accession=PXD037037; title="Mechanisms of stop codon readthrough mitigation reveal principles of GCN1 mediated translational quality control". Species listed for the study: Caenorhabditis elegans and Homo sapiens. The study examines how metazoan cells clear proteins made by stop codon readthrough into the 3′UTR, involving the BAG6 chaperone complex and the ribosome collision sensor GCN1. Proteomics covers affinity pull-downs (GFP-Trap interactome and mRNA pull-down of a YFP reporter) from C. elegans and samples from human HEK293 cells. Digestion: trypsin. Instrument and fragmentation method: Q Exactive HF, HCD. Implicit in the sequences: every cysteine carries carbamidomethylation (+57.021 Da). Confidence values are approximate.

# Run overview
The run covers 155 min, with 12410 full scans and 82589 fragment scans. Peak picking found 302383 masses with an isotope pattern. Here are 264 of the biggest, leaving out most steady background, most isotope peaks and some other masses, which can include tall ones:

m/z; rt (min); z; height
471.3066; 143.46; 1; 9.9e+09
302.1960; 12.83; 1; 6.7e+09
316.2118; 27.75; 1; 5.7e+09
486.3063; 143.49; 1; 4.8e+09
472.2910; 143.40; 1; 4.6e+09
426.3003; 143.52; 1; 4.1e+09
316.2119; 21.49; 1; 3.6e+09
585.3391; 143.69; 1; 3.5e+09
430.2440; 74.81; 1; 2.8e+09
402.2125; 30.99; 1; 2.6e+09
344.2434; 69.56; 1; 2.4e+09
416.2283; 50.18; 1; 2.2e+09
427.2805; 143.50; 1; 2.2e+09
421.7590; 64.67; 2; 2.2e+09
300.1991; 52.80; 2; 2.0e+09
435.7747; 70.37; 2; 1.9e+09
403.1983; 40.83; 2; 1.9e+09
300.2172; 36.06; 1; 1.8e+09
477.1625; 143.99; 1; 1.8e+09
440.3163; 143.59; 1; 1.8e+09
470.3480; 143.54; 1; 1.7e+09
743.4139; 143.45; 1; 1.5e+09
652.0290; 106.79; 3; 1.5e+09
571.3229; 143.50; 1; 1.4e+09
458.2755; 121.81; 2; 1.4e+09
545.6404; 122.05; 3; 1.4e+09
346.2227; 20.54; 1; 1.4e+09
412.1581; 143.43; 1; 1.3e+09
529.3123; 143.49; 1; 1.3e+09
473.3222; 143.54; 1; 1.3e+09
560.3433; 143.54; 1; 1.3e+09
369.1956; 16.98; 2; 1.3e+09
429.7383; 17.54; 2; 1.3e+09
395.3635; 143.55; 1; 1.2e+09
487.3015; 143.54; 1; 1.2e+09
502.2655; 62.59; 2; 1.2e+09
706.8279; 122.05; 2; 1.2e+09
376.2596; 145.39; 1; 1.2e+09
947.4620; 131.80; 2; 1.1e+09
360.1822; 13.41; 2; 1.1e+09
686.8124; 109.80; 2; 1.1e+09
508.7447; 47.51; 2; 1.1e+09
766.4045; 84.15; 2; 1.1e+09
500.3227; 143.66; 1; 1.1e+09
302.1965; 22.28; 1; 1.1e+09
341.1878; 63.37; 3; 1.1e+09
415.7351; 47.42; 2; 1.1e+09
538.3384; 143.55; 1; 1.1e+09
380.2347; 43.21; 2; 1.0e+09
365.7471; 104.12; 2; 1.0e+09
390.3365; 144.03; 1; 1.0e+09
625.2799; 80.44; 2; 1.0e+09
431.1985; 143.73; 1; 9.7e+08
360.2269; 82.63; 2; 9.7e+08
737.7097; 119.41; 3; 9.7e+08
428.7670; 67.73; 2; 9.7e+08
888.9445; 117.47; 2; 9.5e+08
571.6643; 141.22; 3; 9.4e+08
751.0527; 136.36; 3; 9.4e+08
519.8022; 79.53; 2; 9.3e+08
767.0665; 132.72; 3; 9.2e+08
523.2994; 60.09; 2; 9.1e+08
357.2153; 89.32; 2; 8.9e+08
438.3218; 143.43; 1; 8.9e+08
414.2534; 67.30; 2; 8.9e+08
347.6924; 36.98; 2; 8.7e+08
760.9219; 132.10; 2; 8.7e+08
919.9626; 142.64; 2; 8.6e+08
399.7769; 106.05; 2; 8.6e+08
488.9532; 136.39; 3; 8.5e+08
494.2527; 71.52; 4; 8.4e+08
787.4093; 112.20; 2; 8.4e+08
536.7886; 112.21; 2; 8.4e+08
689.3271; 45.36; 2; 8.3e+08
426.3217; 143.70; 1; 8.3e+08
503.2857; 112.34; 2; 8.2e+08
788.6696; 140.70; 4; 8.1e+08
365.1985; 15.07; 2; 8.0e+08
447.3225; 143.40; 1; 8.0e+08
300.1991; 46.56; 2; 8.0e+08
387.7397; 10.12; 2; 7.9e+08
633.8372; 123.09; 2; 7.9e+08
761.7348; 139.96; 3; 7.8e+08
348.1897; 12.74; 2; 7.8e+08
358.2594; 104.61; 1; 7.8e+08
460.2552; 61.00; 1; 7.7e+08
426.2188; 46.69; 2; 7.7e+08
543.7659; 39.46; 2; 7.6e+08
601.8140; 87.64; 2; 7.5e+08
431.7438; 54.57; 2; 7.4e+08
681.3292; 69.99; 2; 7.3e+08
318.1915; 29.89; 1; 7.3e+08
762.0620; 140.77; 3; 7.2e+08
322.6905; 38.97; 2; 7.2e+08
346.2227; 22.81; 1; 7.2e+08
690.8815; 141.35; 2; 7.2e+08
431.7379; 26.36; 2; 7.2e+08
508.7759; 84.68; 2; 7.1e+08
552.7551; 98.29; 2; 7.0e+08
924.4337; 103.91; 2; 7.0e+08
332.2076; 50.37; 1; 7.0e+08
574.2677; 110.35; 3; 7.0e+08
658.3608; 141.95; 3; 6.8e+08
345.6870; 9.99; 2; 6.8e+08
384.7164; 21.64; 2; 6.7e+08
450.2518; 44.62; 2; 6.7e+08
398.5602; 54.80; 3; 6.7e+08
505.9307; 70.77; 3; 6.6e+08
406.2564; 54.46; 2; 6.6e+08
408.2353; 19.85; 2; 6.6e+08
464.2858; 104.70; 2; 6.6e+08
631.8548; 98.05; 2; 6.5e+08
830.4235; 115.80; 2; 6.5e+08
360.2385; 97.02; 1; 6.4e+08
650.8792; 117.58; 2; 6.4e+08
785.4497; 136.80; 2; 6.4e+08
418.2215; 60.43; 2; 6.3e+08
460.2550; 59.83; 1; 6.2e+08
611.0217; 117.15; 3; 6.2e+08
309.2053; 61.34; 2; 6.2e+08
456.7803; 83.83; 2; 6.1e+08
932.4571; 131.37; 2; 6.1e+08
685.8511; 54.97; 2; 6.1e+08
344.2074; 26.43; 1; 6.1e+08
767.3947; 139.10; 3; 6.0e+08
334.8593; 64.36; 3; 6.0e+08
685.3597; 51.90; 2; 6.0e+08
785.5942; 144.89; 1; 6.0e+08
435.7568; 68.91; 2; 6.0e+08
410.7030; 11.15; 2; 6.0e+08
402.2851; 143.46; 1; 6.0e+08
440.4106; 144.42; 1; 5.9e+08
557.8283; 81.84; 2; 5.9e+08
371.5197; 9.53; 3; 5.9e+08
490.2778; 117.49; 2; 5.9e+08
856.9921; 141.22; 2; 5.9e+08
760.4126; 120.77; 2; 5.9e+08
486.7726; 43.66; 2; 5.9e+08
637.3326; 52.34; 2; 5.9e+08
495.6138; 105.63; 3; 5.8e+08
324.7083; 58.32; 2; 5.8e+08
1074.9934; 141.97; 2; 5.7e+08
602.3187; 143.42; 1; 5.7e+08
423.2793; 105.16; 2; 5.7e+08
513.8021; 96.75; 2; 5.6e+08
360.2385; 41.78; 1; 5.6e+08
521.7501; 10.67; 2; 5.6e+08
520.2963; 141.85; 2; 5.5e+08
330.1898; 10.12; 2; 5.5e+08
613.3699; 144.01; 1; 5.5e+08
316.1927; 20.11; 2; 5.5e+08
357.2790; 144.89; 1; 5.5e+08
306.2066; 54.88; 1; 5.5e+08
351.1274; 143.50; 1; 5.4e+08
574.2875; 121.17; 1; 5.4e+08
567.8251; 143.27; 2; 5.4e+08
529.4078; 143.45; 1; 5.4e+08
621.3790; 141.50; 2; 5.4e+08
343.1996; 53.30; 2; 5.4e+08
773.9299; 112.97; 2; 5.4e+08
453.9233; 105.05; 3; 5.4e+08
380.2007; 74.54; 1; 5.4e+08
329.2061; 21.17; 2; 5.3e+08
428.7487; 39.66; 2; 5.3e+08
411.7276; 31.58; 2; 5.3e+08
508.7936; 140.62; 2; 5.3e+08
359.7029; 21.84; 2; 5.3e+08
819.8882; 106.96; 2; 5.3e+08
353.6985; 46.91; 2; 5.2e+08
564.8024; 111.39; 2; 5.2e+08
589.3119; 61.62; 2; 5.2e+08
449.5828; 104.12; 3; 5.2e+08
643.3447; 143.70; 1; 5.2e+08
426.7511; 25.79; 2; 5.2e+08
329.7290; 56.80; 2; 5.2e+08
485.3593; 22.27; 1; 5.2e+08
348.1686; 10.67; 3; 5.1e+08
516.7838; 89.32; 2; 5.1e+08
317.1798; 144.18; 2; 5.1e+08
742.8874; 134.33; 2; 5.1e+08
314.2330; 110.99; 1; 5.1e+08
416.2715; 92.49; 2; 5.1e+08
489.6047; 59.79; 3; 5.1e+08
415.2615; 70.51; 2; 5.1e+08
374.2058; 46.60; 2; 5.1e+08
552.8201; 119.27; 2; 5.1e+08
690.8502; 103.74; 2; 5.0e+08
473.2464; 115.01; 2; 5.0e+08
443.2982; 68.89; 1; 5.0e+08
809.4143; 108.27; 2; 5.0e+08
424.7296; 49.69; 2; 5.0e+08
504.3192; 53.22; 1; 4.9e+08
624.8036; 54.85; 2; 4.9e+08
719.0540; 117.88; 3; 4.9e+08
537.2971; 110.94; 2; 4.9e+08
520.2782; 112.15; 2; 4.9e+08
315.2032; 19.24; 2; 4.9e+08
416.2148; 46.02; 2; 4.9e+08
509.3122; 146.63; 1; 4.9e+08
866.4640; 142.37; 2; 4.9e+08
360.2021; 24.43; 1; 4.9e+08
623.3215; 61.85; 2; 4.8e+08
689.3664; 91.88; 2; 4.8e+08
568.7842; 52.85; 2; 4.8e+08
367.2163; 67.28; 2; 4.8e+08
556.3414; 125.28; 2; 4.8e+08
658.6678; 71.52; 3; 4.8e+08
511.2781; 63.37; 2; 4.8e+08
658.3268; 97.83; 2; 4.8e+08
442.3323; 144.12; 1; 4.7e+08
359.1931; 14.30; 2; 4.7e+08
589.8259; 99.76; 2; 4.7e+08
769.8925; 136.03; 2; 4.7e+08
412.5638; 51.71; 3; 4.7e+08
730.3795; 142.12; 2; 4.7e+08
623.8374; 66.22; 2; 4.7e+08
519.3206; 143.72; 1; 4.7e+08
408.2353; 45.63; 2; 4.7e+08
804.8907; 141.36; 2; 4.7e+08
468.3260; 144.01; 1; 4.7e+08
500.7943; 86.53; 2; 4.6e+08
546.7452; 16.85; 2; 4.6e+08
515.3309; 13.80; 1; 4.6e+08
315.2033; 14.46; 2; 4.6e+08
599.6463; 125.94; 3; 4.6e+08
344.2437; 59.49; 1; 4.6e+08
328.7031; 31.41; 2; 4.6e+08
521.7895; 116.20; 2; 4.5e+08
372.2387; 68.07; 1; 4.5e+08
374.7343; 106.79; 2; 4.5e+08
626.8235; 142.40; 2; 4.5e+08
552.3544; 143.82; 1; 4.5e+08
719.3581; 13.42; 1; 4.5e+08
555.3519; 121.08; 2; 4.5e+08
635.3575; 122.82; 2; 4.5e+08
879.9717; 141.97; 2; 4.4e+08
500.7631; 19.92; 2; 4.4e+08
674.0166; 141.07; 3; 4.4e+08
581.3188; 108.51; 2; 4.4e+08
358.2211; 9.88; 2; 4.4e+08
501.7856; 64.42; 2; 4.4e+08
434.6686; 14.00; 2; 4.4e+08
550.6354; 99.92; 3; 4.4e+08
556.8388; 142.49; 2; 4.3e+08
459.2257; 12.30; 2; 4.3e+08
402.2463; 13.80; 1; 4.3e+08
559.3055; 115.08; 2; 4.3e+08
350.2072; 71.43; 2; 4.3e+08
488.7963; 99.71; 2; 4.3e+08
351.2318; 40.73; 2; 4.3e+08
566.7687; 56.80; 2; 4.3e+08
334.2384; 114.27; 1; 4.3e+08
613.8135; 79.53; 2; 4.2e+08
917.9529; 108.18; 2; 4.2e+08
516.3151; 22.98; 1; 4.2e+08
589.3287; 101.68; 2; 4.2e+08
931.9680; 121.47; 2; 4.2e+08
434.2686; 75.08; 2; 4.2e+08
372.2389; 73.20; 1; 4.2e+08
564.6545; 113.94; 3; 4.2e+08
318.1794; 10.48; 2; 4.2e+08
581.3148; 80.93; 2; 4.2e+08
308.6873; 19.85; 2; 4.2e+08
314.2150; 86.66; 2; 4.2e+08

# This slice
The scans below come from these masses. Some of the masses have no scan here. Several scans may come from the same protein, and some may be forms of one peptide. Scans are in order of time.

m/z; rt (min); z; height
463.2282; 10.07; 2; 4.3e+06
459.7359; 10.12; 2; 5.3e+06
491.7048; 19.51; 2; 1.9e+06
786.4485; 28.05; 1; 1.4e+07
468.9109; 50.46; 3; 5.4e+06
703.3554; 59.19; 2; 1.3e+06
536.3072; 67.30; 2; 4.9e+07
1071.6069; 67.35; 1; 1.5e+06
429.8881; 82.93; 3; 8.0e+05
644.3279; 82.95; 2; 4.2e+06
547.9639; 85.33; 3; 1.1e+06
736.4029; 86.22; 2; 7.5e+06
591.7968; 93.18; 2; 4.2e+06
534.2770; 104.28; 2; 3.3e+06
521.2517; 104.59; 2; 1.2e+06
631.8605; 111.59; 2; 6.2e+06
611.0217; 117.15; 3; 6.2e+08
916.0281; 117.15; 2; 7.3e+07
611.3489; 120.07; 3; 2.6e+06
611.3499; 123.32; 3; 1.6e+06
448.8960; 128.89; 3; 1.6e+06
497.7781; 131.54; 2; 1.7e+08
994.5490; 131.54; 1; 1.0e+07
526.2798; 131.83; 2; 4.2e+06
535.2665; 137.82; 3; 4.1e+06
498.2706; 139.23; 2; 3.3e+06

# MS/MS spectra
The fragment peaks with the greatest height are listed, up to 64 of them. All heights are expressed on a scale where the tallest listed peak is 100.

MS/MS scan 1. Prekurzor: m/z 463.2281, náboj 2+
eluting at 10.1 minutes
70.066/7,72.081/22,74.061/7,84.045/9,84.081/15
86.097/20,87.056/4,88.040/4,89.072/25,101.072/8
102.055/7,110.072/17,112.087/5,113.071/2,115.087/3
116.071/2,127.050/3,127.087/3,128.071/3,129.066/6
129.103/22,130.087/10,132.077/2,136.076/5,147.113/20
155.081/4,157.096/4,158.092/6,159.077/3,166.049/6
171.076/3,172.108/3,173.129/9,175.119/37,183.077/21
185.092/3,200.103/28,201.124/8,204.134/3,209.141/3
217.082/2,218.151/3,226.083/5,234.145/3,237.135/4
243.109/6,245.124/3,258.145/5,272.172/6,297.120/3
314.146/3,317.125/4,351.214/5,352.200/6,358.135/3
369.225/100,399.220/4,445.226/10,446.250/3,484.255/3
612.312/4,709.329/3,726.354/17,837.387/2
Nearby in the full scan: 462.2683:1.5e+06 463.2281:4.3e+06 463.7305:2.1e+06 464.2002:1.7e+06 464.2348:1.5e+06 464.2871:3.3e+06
Interpreted peaks:
70.066	imm P
84.045	imm Q-NH3
87.056	imm N
88.040	imm D
101.072	imm Q
112.087	imm R-NH3
158.092	y1-NH3+
172.108	a2+
175.119	y1+
183.077	b2-NH3+
200.103	b2+
243.109	int. QN
272.172	y2+
297.120	b3-NH3+
314.146	b3+
351.214	y3-H2O+
352.200	y3-NH3+
358.135	int. NQD
369.225	y3+
484.255	y4+
612.312	y5+
709.329	y6-NH3+
726.354	y6+
837.387	y7-NH3+
Interpretation: AQNQDPPR
Probability: 99%
Alternatives: none
Protein: Rac GTPase-activating protein 1 (cyk-4, Q9XUS9)

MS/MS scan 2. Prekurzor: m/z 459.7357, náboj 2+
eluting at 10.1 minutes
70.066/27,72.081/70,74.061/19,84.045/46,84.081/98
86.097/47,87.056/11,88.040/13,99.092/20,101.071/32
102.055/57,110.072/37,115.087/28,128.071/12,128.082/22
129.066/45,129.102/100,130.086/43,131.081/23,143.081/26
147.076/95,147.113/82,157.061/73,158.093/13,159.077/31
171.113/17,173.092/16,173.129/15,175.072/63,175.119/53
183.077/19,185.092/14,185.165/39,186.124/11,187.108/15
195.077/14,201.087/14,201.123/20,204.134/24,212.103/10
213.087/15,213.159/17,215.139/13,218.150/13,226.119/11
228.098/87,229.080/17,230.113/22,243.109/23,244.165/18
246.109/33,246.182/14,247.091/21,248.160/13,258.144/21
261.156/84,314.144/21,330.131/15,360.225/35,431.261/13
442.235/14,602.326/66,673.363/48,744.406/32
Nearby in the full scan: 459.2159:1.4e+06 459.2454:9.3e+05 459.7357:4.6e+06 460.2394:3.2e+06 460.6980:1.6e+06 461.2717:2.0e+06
Interpreted peaks:
72.081	imm V
84.081	imm K-NH3
87.056	imm N
101.071	int. AG-CO
115.087	int. AA-CO
129.066	int. AG
129.102	y1-H2O+
130.086	y1-NH3+
131.081	int. SA-CO
143.081	int. AA
147.076	a2+
147.113	y1+
157.061	b2-H2O+
159.077	int. SA
171.113	int. AV
175.072	b2+
186.124	y2-H2O+
187.108	y2-NH3+
204.134	y2+
212.103	int. SAA-H2O
228.098	b3-H2O+
230.113	int. SAA
243.109	int. AGN
246.109	b3+
261.156	y3+
314.144	int. AAGN
360.225	y4+
431.261	y5+
602.326	y7+
673.363	y8+
744.406	y9+
Interpretation: SSAAGNAVGGK
Probability: 99%
Alternatives: none
Protein: Rac GTPase-activating protein 1 (cyk-4, Q9XUS9)

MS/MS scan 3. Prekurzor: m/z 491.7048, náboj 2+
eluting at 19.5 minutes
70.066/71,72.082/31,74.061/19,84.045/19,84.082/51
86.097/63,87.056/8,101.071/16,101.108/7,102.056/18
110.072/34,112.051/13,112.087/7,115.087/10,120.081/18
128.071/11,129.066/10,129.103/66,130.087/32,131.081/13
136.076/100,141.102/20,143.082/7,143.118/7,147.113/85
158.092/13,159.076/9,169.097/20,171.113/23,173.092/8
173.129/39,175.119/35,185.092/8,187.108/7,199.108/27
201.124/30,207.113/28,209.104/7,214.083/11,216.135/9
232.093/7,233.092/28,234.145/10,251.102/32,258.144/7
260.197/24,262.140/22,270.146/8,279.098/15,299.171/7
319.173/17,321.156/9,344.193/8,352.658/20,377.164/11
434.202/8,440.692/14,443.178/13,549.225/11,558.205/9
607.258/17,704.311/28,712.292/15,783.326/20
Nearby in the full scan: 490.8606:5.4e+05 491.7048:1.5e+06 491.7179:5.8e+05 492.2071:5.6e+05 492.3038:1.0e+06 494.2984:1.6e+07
Interpreted peaks:
70.066	imm P
74.061	imm T
84.045	imm E-H2O
84.082	imm K-NH3
101.108	imm K
102.056	imm E
129.103	y1-H2O+
130.087	y1-NH3+
136.076	imm Y
147.113	y1+
251.102	a2+
262.140	y2+
279.098	b2+
352.658	y6++
377.164	y3+
443.178	int. DPTE
558.205	int. PTEDD
607.258	y5+
704.311	y6+
Interpretation: YDPTEDDK
Probability: 98%
Alternatives: none
Protein: mRNA-capping enzyme (cel-1, Q17607)

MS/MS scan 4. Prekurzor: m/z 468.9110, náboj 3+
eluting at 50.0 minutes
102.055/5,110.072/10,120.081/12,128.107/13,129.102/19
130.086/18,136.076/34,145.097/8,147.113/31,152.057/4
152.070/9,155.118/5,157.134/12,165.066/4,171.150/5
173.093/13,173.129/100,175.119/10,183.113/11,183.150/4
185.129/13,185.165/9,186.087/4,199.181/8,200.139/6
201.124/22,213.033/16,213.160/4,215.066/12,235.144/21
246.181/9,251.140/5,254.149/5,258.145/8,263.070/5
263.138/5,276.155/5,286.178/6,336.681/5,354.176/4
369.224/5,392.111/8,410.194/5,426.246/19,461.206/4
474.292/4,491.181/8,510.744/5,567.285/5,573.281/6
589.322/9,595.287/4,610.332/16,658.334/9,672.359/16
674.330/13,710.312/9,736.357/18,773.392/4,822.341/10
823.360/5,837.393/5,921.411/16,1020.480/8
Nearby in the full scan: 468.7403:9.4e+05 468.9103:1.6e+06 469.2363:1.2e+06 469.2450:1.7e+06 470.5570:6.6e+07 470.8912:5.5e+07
Interpreted peaks:
102.055	imm E
129.102	y1-H2O+
130.086	y1-NH3+
147.113	y1+
173.129	a2+
183.113	b2-H2O+
201.124	b2+
254.149	b3-H2O+
258.145	y2-H2O+
276.155	y2+
286.178	int. TAL
461.206	y7++
510.744	y8++
567.285	y9++
822.341	y6+
921.411	y7+
1020.480	y8+
Interpretation: VTALVVCDRDEK
Probability: 99%
Alternatives: none
Protein: Uterine Lumin Expressed/locailized (ule-3, Q18947)

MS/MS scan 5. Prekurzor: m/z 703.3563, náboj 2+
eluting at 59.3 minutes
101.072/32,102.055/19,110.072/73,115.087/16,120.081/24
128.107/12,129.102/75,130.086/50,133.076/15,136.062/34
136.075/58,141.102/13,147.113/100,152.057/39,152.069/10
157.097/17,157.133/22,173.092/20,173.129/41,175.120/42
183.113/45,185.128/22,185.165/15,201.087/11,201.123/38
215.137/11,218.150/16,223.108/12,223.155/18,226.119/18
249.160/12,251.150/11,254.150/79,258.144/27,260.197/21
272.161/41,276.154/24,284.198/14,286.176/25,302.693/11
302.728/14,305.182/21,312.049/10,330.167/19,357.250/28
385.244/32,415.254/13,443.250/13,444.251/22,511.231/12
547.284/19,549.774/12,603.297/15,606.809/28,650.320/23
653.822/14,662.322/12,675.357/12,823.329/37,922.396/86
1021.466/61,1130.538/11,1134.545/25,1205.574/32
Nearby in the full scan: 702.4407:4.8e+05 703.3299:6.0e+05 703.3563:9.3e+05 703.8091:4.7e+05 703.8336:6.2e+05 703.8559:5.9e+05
Interpreted peaks: -
Interpretation: none found

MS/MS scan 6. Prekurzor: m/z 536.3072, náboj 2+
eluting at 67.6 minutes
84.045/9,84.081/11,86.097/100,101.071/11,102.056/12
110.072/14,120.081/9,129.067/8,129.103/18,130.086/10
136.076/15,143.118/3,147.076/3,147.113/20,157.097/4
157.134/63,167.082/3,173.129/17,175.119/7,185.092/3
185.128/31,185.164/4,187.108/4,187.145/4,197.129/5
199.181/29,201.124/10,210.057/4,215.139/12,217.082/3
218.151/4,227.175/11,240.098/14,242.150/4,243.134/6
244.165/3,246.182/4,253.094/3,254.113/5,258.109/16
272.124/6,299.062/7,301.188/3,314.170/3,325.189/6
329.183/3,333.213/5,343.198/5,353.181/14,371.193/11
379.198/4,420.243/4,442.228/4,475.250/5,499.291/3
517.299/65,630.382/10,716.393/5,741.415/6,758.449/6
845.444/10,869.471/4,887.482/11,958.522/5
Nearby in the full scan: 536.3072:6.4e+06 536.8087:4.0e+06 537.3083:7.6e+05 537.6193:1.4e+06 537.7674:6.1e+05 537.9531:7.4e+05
Interpreted peaks:
84.045	imm E-H2O
84.081	imm K-NH3
86.097	imm L/I
101.071	imm Q
102.056	imm E
129.103	y1-H2O+
130.086	y1-NH3+
147.113	y1+
157.097	int. PS-CO
157.134	a2+
167.082	int. PS-H2O
185.092	int. PS
185.128	b2+
187.108	int. SV
215.139	int. LE-CO
240.098	int. EQ-H2O
242.150	int. QI
243.134	int. LE
246.182	y2+
254.113	int. PSS-H2O
258.109	int. EQ
272.124	int. PSS
314.170	b3+
333.213	y3+
353.181	int. LEQ-H2O
371.193	int. LEQ
420.243	y4+
442.228	b4+
499.291	y5-H2O+
517.299	y5+
630.382	y6+
741.415	y7-NH3+
869.471	y8-H2O+
887.482	y8+
Interpretation: ALEQIPSSVK
Probability: 99%
Alternatives: none
Protein: Pre-mRNA-processing factor 6 (prp-6, Q9GRZ2)

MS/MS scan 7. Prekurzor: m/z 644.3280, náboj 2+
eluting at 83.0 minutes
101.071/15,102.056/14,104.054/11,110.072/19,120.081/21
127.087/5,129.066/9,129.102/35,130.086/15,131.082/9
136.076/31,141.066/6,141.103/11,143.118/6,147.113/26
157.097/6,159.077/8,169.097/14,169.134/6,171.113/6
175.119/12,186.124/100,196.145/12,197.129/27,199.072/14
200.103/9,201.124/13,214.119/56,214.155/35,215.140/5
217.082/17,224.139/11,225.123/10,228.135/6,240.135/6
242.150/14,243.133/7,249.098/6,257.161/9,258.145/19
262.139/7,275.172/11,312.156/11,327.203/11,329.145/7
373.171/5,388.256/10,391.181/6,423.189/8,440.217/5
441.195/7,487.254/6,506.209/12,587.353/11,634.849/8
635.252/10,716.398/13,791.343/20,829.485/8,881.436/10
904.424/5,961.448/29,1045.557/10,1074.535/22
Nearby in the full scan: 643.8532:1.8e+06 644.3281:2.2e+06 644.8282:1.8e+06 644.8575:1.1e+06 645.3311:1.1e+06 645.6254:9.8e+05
Interpreted peaks:
102.056	imm E
129.102	y1-H2O+
130.086	y1-NH3+
147.113	y1+
186.124	a2+
214.119	b2+
228.135	int. GLG
262.139	y2+
327.203	b3+
373.171	y3-H2O+
391.181	y3+
506.209	y4+
635.252	y5+
791.343	y7+
904.424	y8+
961.448	y9+
1074.535	y10+
Interpretation: NVIGLGVEDEDK
Probability: 99%
Alternatives: none
Protein: Pre-mRNA-processing factor 6 (prp-6, Q9GRZ2)
Probably co-isolated: QLSELEAQIQK (2+, m/z 643.85): b2+ 242.150, y2+ 275.172, y3+ 388.256, y5+ 587.353, y6+ 716.398, y9+ 1045.557

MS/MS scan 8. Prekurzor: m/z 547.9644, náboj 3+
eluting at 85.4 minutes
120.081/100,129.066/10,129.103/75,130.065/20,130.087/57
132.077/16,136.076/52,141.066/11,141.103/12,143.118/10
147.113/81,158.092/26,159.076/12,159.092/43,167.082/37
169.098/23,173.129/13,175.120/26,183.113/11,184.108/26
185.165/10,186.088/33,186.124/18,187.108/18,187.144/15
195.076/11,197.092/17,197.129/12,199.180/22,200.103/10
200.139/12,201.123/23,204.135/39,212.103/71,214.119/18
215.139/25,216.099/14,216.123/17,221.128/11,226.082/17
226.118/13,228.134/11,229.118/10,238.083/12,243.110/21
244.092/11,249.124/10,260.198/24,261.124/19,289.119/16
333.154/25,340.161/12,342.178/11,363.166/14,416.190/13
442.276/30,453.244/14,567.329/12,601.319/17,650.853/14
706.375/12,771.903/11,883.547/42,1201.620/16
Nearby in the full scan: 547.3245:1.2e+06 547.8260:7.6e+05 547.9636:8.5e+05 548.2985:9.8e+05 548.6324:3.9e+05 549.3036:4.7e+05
Interpreted peaks:
129.103	y1-H2O+
130.087	y1-NH3+
147.113	y1+
159.092	imm W
186.124	a2+
197.092	b2-NH3+
214.119	b2+
260.198	y2+
342.178	b3+
601.319	y9++
650.853	y10++
706.375	y11-NH3++
771.903	y12++
Interpretation: VNQVEINRDQWLK
Probability: 99%
Alternatives: none
Protein: Pre-mRNA-processing factor 6 (prp-6, Q9GRZ2)

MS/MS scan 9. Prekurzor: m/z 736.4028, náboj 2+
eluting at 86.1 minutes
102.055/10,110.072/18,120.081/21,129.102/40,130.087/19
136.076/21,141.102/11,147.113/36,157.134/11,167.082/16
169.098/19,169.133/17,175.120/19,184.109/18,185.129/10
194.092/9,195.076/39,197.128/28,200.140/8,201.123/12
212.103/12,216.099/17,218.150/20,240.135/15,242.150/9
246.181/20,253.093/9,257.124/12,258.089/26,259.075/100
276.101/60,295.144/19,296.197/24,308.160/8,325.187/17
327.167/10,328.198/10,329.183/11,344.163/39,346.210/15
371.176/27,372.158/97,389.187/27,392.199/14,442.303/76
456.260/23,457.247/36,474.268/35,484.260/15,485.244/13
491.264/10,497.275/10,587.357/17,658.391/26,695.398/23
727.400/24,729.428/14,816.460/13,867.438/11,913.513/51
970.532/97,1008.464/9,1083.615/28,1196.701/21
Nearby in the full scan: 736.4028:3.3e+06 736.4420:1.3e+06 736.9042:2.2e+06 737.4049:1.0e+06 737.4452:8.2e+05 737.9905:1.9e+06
Interpreted peaks:
129.102	y1-H2O+
130.087	y1-NH3+
147.113	y1+
157.134	int. AI-CO
185.129	int. AI
200.140	y2-H2O+
201.123	y2-NH3+
212.103	b2-CH4SO+
218.150	y2+
242.150	int. IQ
257.124	int. QQ
258.089	b2-H2O+
259.075	b2-NH3+
276.101	b2+
325.187	b3-CH4SO+
327.167	int. PSAA
328.198	y3-H2O+
329.183	y3-NH3+
346.210	y3+
371.176	b3-H2O+
372.158	b3-NH3+
389.187	b3+
456.260	y4-H2O+
457.247	y4-NH3+
474.268	y4+
484.260	b4-H2O+
485.244	b4-NH3+
587.357	y5+
658.391	y6+
727.400	precursor-H2O++
729.428	y7+
816.460	y8+
867.438	b9-H2O+
913.513	y9+
970.532	y10+
1083.615	y11+
1196.701	y12+
Interpretation: QM[Oxidation]LLGPSAAIQQAK
Probability: 99%
Alternatives: none
Protein: Mitochondrial import receptor subunit TOM22 homolog (tomm-22, O17287)

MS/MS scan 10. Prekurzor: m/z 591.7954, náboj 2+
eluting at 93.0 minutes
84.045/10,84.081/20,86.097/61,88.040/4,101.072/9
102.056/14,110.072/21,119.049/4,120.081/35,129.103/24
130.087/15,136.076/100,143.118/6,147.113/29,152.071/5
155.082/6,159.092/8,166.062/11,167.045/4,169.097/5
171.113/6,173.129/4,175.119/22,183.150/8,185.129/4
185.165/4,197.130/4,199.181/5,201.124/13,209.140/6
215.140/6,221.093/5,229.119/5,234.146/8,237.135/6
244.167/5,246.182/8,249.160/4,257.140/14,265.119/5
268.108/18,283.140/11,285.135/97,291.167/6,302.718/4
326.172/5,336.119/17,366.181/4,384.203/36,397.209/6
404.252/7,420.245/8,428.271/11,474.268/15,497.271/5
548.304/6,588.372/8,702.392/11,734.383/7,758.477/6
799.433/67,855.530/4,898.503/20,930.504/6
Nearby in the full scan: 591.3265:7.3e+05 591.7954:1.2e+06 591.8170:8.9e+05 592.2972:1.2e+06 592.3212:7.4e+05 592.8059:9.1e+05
Interpreted peaks:
84.045	imm Q-NH3
84.081	imm K-NH3
86.097	imm L/I
88.040	imm D
101.072	imm Q
129.103	y1-H2O+
130.087	y1-NH3+
136.076	imm Y
147.113	y1+
159.092	imm W
221.093	b2+
234.146	y2+
336.119	b3+
420.245	y4+
548.304	y5+
734.383	y6+
Interpretation: YGDLWQSVSK
Probability: 99%
Alternatives: none
Protein: Pre-mRNA-processing factor 6 (prp-6, Q9GRZ2)

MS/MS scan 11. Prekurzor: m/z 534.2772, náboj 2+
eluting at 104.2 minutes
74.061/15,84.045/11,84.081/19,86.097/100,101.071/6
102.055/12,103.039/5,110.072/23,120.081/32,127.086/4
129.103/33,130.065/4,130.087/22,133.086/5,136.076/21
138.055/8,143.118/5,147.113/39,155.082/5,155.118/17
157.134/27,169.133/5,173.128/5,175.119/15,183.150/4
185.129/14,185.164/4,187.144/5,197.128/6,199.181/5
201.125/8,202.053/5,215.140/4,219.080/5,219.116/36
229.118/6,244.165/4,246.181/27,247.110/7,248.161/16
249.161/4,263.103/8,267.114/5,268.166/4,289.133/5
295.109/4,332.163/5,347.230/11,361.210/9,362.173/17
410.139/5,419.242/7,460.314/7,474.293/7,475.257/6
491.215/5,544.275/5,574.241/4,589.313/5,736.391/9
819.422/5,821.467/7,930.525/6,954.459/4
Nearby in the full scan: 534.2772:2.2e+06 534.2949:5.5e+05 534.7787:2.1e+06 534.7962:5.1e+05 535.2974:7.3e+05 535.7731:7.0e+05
Interpreted peaks:
84.081	imm K-NH3
86.097	imm L/I
120.081	imm F
129.103	y1-H2O+
130.087	y1-NH3+
147.113	y1+
157.134	a2+
185.129	b2+
201.125	int. DI-CO
219.080	int. AM[Oxidation]
229.118	int. DI
246.181	y2+
263.103	int. FD
268.166	b3-CH4SO+
295.109	int. M[Oxidation]F
332.163	b3+
361.210	y3+
410.139	int. M[Oxidation]FD
474.293	y4+
491.215	int. FDID
589.313	y5+
736.391	y6+
819.422	y7-CH4SO+
954.459	y8+
Interpretation: LAM[Oxidation]FDIDVK
Probability: 99%
Alternatives: none
Protein: Rac GTPase-activating protein 1 (cyk-4, Q9XUS9)

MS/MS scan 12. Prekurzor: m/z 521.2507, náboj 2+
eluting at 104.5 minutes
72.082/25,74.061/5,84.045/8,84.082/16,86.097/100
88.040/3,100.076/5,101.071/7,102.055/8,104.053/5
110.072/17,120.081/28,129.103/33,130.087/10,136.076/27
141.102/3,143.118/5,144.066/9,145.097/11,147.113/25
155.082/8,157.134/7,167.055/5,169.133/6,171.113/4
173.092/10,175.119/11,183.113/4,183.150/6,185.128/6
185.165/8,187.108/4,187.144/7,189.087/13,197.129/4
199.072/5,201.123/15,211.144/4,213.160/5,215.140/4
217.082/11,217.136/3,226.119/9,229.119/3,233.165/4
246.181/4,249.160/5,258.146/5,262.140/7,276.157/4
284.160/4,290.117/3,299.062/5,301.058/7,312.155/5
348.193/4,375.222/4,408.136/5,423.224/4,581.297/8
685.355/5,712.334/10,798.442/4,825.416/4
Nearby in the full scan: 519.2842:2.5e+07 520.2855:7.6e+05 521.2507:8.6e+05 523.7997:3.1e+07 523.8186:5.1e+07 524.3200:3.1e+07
Interpreted peaks:
74.061	imm T
84.045	imm E-H2O
84.082	imm K-NH3
86.097	imm L/I
88.040	a1+
102.055	imm E
104.053	imm M
120.081	imm F
129.103	y1-H2O+
130.087	y1-NH3+
147.113	y1+
189.087	a2+
199.072	b2-H2O+
217.082	b2+
258.146	y2-H2O+
276.157	y2+
290.117	int. MSA
312.155	b3-H2O+
423.224	y3+
581.297	y5+
712.334	y6+
825.416	y7+
Interpretation: DTLMSAFEK
Probability: 99%
Alternatives: none
Protein: Pre-mRNA-processing factor 6 (prp-6, Q9GRZ2)

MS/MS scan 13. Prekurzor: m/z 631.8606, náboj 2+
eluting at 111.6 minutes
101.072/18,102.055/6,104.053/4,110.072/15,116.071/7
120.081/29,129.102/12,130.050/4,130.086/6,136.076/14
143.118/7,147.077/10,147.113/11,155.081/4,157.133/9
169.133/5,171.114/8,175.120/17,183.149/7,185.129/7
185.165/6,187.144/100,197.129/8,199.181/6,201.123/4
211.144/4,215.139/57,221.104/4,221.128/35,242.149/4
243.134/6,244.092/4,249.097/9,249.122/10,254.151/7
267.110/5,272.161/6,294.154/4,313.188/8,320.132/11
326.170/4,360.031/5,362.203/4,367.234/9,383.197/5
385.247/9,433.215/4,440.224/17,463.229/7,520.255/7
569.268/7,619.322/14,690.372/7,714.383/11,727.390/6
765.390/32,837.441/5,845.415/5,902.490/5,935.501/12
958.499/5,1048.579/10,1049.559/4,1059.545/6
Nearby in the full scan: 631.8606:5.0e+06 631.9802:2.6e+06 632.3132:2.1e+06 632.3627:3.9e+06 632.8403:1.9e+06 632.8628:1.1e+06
Interpreted peaks:
101.072	imm Q
102.055	imm E
110.072	imm H
130.050	y1-NH3+
143.118	int. IG-CO
147.077	y1+
171.114	int. IG
183.149	int. LP-CO
187.144	a2+
197.129	b2-H2O+
211.144	int. LP
215.139	b2+
249.097	int. EH-H2O
267.110	int. EH
294.154	int. HGV
326.170	int. PVE
367.234	b4-H2O+
383.197	y7++
385.247	b4+
440.224	y4+
463.229	int. PVEH
520.255	int. PVEHG
569.268	y5+
619.322	int. PVEHGV
765.390	y7+
935.501	y9+
1048.579	y10+
Interpretation: TIIGLPVEHGVQ
Probability: 99%
Alternatives: none
Protein: Uterine Lumin Expressed/locailized (ule-3, Q18947)

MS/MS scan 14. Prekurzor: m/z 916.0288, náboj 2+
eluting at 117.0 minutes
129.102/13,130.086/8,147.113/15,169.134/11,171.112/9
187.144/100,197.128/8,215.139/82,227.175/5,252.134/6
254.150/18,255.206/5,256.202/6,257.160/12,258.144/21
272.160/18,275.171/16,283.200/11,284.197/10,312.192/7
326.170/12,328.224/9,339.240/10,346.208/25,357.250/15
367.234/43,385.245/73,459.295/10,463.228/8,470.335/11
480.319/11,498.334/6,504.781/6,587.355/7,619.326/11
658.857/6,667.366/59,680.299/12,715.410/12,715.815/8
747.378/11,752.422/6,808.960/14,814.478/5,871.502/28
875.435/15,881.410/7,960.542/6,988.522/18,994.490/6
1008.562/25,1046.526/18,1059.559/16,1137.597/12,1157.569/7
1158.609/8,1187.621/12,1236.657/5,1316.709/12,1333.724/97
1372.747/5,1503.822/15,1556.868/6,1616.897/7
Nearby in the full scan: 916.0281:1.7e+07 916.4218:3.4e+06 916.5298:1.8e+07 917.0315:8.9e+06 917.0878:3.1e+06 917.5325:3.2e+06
Against scan 13, this peptide measures about 568.34 Da heavier. Shared peaks include scan 13's b2+ and b4+. Moved by the same mass, divided by the ion's charge: scan 13's y1+ to 715.410 (y6+ here), y4+ to 1008.562 (y9+ here), y5+ to 1137.597 (y10+ here), y7+ to 1333.724 (y12+ here), y7++ to 667.366 (y12++ here).
Interpreted peaks:
129.102	y1-H2O+
130.086	y1-NH3+
147.113	y1+
171.112	int. IG
187.144	a2+
197.128	b2-H2O+
215.139	b2+
227.175	int. II
257.160	y2-H2O+
258.144	y2-NH3+
275.171	y2+
284.197	int. IIG
326.170	int. PVE
328.224	b3+
346.208	y3+
357.250	a4+
367.234	b4-H2O+
385.245	b4+
459.295	y4+
463.228	int. PVEH
470.335	a5+
480.319	b5-H2O+
498.334	b5+
504.781	y9++
587.355	y5+
658.857	y12-NH3++
667.366	y12++
715.410	y6+
752.422	y14++
808.960	y15++
814.478	y7+
871.502	y8+
960.542	b9+
1008.562	y9+
1137.597	y10+
1236.657	y11+
1316.709	y12-NH3+
1333.724	y12+
1372.747	b13+
1503.822	y14+
1556.868	b15+
1616.897	y15+
Interpretation: TIIGLPVEHGVQQLAQK
Probability: 99%
Alternatives: none
Protein: Uterine Lumin Expressed/locailized (ule-3, Q18947)

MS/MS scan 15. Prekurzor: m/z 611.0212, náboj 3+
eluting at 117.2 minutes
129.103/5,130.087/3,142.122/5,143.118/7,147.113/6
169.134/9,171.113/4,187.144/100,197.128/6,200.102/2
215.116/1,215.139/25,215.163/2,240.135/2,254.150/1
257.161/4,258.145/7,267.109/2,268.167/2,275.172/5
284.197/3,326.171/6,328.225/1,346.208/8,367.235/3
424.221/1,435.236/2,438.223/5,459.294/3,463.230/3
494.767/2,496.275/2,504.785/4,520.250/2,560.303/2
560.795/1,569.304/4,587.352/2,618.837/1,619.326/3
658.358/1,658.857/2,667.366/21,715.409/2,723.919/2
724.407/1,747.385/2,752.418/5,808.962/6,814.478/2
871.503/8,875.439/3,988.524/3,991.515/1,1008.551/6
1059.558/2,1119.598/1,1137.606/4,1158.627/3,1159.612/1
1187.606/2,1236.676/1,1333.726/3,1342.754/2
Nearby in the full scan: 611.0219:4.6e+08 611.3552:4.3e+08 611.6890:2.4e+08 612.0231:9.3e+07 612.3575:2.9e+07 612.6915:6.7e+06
The same neutral mass as scan 14, in a different charge state and at about the same time. The peaks in common include scan 14's y9+, y9++, y10+, y11+, y12+, y12++, y14++ and y15++.
Interpreted peaks:
129.103	y1-H2O+
130.087	y1-NH3+
143.118	int. IG-CO
147.113	y1+
171.113	int. IG
187.144	a2+
197.128	b2-H2O+
200.102	int. AQ
215.139	b2+
257.161	y2-H2O+
258.145	y2-NH3+
267.109	int. EH
268.167	int. GLP
275.172	y2+
284.197	int. IIG
326.171	int. PVE
328.225	b3+
346.208	y3+
367.235	b4-H2O+
459.294	y4+
463.230	int. PVEH
496.275	y9-NH3++
504.785	y9++
520.250	int. PVEHG
560.303	y10-H2O++
560.795	y10-NH3++
569.304	y10++
587.352	y5+
618.837	y11++
658.358	y12-H2O++
658.857	y12-NH3++
667.366	y12++
715.409	y6+
752.418	y14++
808.962	y15++
814.478	y7+
871.503	y8+
1008.551	y9+
1119.598	y10-H2O+
1137.606	y10+
1236.676	y11+
1333.726	y12+
Interpretation: TIIGLPVEHGVQQLAQK
Probability: 99%
Alternatives: none
Protein: Uterine Lumin Expressed/locailized (ule-3, Q18947)

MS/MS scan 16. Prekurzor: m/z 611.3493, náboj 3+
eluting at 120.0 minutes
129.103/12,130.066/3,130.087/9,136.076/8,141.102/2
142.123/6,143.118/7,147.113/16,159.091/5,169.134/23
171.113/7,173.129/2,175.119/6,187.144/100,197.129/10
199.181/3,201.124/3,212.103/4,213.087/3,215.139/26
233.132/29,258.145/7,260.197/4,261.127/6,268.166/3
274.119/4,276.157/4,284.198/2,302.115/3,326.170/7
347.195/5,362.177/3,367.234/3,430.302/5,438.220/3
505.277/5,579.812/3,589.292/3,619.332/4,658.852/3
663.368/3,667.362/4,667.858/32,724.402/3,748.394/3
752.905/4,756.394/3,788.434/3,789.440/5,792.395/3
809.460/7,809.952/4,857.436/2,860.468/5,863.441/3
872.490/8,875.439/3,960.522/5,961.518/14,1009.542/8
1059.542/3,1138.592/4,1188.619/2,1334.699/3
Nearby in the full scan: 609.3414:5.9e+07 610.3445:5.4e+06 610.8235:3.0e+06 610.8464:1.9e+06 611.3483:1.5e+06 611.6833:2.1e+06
Compared with scan 14, the neutral mass is about 0.98 Da heavier. Shared peaks include that scan's b2+ and y1+. Shifted by that mass, divided by the ion's charge: that scan's y2+ to 276.157, y3+ to 347.195, y8+ to 872.490, y9+ to 1009.542, y9++ to 505.277.
Interpreted peaks:
129.103	y1-H2O+
130.066	y2-NH3++
130.087	y1-NH3+
143.118	int. IG-CO
147.113	y1+
171.113	int. IG
187.144	a2+
197.129	b2-H2O+
215.139	b2+
258.145	y2-H2O+
268.166	int. GLP
276.157	y2+
284.198	int. IIG
326.170	int. PVE
347.195	y3+
367.234	b4-H2O+
505.277	y9++
619.332	y11++
658.852	y12-H2O++
667.858	y12++
724.402	y13++
752.905	y14++
809.460	y15++
872.490	y8+
1009.542	y9+
1138.592	y10+
1334.699	y12+
Interpretation: TIIGLPVEHGVQQLAQ[Deamidated]K
Probability: 98%
Alternatives: none
Protein: Uterine Lumin Expressed/locailized (ule-3, Q18947)

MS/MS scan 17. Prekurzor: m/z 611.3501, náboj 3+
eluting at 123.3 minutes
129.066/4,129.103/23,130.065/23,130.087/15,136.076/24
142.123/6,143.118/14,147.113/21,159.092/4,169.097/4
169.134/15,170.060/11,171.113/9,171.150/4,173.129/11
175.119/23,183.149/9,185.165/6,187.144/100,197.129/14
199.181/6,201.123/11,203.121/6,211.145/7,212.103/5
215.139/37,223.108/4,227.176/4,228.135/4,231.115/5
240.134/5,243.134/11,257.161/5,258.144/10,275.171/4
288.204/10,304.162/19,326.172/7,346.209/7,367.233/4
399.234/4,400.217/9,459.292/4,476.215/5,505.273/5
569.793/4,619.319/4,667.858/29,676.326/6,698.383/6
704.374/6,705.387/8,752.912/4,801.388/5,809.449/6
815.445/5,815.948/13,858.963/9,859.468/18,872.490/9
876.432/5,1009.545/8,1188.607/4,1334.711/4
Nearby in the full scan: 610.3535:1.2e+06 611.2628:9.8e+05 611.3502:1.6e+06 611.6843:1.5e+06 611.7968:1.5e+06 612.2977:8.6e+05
The same precursor as scan 16, but 3 min later. A modification may sit on another residue here, which would move the fragments between the two sites. The peaks in common include scan 16's y1+, y8+, y9+, y9++, y12+, y12++, y14++ and y15++.
Interpreted peaks:
129.103	y1-H2O+
130.087	y1-NH3+
143.118	int. IG-CO
147.113	y1+
171.113	int. IG
183.149	int. LP-CO
187.144	a2+
197.129	b2-H2O+
199.181	int. II-CO
211.145	int. LP
215.139	b2+
227.176	int. II
257.161	y2-H2O+
258.144	y2-NH3+
275.171	y2+
326.172	int. PVE
346.209	y3+
367.233	b4-H2O+
459.292	y4+
505.273	y9++
569.793	y10++
619.319	int. PVEHGV
667.858	y12++
752.912	y14++
809.449	y15++
872.490	y8+
1009.545	y9+
1334.711	y12+
Interpretation: TIIGLPVEHGVQ[Deamidated]QLAQK
Probability: 55%
Alternatives: TIIGLPVEHGVQQ[Deamidated]LAQK (prob. 40%)
Localization is not certain.
Protein: Uterine Lumin Expressed/locailized (ule-3, Q18947)

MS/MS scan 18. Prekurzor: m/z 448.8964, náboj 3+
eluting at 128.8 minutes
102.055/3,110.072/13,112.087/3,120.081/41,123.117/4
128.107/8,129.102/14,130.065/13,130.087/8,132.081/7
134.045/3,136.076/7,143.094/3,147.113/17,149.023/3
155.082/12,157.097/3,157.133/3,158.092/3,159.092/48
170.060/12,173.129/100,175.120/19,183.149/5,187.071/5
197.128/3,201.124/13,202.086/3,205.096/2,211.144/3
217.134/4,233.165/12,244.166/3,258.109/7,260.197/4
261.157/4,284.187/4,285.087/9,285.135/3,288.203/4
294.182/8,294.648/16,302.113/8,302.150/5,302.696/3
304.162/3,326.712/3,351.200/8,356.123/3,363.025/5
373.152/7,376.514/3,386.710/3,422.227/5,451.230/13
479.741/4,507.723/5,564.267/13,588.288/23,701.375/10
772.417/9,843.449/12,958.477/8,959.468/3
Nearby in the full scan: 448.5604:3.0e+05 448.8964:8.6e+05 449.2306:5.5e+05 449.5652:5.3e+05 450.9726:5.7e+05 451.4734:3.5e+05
Interpreted peaks:
102.055	imm E
110.072	imm H
112.087	imm R-NH3
120.081	imm F
158.092	y1-NH3+
159.092	imm W
173.129	a2+
175.120	y1+
187.071	int. DA
201.124	b2+
258.109	int. DAA
285.135	int. HF
294.648	y4++
302.113	int. WD
304.162	y2+
373.152	int. WDA
386.710	y6++
422.227	y7++
451.230	y3+
479.741	y8++
564.267	y9-NH3++
588.288	y4+
701.375	y5+
772.417	y6+
843.449	y7+
958.477	y8+
Interpretation: SIWDAAIHFER
Probability: 99%
Alternatives: none
Protein: Pre-mRNA-processing factor 6 (prp-6, Q9GRZ2)

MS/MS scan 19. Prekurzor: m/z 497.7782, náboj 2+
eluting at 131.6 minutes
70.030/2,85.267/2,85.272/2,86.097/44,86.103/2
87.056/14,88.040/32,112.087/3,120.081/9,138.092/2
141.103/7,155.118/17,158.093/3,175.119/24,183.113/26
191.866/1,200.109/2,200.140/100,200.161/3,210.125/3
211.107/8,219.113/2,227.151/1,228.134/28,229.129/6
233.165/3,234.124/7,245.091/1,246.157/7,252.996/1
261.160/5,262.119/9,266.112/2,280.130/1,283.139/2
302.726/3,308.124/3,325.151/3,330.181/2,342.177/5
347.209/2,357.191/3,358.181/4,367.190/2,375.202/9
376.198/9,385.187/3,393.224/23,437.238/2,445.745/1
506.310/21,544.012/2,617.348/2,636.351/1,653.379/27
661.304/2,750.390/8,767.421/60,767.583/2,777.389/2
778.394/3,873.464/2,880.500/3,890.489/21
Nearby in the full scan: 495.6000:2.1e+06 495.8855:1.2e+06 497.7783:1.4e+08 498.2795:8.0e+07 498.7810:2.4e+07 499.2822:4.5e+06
Interpreted peaks:
86.097	imm L/I
87.056	a1+
112.087	imm R-NH3
120.081	imm F
158.093	y1-NH3+
175.119	y1+
200.140	a2+
210.125	b2-H2O+
211.107	b2-NH3+
219.113	int. FA
228.134	b2+
229.129	y2-NH3+
233.165	int. FL-CO
234.124	int. NF-CO
246.157	y2+
261.160	int. FL
262.119	int. NF
325.151	b3-NH3+
342.177	b3+
375.202	int. LNF
376.198	y3-NH3+
393.224	y3+
506.310	y4+
636.351	y5-NH3+
653.379	y5+
750.390	y6-NH3+
767.421	y6+
880.500	y7+
Interpretation: NLNFLFAR
Probability: 99%
Alternatives: none
Protein: Uterine Lumin Expressed/locailized (ule-3, Q18947)

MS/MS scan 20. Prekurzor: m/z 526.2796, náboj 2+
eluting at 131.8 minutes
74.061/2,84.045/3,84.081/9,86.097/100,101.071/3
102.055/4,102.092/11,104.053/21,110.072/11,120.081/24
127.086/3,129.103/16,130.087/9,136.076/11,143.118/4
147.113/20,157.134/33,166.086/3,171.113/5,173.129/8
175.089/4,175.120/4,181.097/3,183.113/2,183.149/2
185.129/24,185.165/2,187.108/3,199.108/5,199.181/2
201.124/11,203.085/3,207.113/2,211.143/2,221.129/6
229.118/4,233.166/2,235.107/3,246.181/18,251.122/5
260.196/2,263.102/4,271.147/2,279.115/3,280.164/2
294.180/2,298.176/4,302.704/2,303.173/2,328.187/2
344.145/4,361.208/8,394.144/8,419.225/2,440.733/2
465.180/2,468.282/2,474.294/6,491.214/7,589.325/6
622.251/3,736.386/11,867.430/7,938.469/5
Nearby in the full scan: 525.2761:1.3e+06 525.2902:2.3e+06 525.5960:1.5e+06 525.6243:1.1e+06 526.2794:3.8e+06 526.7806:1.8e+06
Compared with scan 11, the neutral mass is about 16.00 Da lighter. Recurring here: that scan's b2+, y1+, y2+, y3+, y4+, y5+ and y6+. Shifted by that mass: scan 11's y8+ to 938.469.
Interpreted peaks:
84.081	imm K-NH3
86.097	imm L/I
104.053	imm M
120.081	imm F
129.103	y1-H2O+
130.087	y1-NH3+
147.113	y1+
157.134	a2+
175.089	int. AM-CO
185.129	b2+
201.124	int. DI-CO
203.085	int. AM
229.118	int. DI
235.107	int. FD-CO
246.181	y2+
251.122	int. MF-CO
263.102	int. FD
279.115	int. MF
328.187	int. IDV
344.145	int. DID
361.208	y3+
394.144	int. MFD
465.180	int. AMFD
474.294	y4+
491.214	int. FDID
589.325	y5+
736.386	y6+
867.430	y7+
938.469	y8+
Interpretation: LAMFDIDVK
Probability: 99%
Alternatives: none
Protein: Rac GTPase-activating protein 1 (cyk-4, Q9XUS9)

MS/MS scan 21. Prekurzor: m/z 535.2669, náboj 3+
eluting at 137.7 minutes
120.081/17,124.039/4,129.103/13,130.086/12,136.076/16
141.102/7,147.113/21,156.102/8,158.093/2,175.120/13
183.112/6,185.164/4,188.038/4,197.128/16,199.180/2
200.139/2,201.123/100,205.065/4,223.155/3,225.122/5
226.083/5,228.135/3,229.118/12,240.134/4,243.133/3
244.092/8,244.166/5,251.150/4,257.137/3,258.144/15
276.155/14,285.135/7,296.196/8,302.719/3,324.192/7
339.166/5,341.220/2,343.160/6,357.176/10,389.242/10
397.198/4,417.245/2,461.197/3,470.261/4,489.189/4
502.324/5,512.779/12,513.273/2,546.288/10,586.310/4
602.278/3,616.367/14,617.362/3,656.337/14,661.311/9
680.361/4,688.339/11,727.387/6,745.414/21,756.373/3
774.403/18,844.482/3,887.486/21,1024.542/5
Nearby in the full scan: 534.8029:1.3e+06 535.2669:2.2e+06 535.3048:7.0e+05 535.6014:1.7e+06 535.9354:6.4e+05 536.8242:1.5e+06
Interpreted peaks:
120.081	imm F
158.093	y1-NH3+
175.120	y1+
201.123	a2+
205.065	int. GM[Oxidation]
223.155	int. HL-CO
225.122	int. EI-H2O
229.118	b2+
243.133	int. EI
251.150	int. HL
258.144	a3+
285.135	int. FH
417.245	y3+
489.189	int. GM[Oxidation]FH
512.779	y8++
546.288	y4+
586.310	y9++
656.337	y11-CH4SO++
661.311	y5+
688.339	y11++
774.403	y6+
887.486	y7+
1024.542	y8+
Interpretation: DIGM[Oxidation]FHLIDEIER
Probability: 99%
Alternatives: none
Protein: Rac GTPase-activating protein 1 (cyk-4, Q9XUS9)

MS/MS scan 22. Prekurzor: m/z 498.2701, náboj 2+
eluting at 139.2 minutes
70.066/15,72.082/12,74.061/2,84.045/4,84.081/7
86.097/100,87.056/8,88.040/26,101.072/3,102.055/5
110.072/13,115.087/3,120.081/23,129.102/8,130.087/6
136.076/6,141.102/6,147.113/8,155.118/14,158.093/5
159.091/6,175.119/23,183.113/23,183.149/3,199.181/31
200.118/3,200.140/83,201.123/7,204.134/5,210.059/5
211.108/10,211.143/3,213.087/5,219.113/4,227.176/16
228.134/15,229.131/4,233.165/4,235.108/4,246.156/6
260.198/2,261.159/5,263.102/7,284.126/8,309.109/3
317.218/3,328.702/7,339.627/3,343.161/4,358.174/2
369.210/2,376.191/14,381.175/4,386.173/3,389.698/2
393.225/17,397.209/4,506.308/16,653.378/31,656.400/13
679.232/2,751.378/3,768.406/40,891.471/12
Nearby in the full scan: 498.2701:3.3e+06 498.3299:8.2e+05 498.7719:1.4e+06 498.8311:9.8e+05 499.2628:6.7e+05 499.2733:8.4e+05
Against scan 19, the neutral mass is about 0.98 Da heavier. Shared peaks include scan 19's b2+, y1+, y2+, y3+, y4+ and y5+. Moved by the same mass: that scan's b3+ to 343.161, y6+ to 768.406.
Interpreted peaks:
86.097	imm L/I
87.056	a1+
120.081	imm F
158.093	y1-NH3+
175.119	y1+
200.140	a2+
211.108	b2-NH3+
219.113	int. FA
228.134	b2+
229.131	y2-NH3+
233.165	int. FL-CO
235.108	int. N[Deamidated]F-CO
246.156	y2+
261.159	int. FL
263.102	int. N[Deamidated]F
343.161	b3+
393.225	y3+
506.308	y4+
653.378	y5+
751.378	y6-NH3+
768.406	y6+
Interpretation: NLN[Deamidated]FLFAR
Probability: 99%
Alternatives: none
Protein: Uterine Lumin Expressed/locailized (ule-3, Q18947)

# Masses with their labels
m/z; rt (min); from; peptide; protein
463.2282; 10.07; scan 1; AQNQDPPR; cyk-4
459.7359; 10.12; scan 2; SSAAGNAVGGK; cyk-4
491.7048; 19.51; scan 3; YDPTEDDK; cel-1
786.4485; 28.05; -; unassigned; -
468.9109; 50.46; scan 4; VTALVVCDRDEK; ule-3
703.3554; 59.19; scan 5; unassigned; -
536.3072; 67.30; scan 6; ALEQIPSSVK; prp-6
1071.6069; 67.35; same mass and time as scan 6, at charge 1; ALEQIPSSVK; prp-6
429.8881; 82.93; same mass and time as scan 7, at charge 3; NVIGLGVEDEDK; prp-6
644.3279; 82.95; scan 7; NVIGLGVEDEDK; prp-6
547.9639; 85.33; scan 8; VNQVEINRDQWLK; prp-6
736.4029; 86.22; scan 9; QM[Oxidation]LLGPSAAIQQAK; tomm-22
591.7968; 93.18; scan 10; YGDLWQSVSK; prp-6
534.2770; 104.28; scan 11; LAM[Oxidation]FDIDVK; cyk-4
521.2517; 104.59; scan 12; DTLMSAFEK; prp-6
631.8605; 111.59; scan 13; TIIGLPVEHGVQ; ule-3
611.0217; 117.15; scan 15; TIIGLPVEHGVQQLAQK; ule-3
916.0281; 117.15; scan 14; TIIGLPVEHGVQQLAQK; ule-3
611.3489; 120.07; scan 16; TIIGLPVEHGVQQLAQ[Deamidated]K; ule-3
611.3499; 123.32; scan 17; TIIGLPVEHGVQ[Deamidated]QLAQK (site uncertain); ule-3
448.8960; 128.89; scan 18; SIWDAAIHFER; prp-6
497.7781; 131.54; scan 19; NLNFLFAR; ule-3
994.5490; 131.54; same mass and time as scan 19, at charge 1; NLNFLFAR; ule-3
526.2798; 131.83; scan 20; LAMFDIDVK; cyk-4
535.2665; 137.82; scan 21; DIGM[Oxidation]FHLIDEIER; cyk-4
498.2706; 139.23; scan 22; NLN[Deamidated]FLFAR; ule-3

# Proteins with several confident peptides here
- Scans 1, 2, 11, 20 and 21: 4 peptides of Rac GTPase-activating protein 1 (cyk-4, Q9XUS9). These scans cover residues 34-46, 79-87, 196-206 and 275-282 of its 681 residues.
- Scans 4, 13, 14, 15, 16, 17, 19 and 22: 4 peptides of Uterine Lumin Expressed/locailized (ule-3, Q18947). These scans cover residues 93-112 and 175-191 of its 317 residues.
- Scans 6, 7, 8, 10, 12 and 18: 6 peptides of Pre-mRNA-processing factor 6 (prp-6, Q9GRZ2). These scans cover residues 422-431, 522-534, 554-565, 601-611, 655-663 and 935-944 of its 968 residues.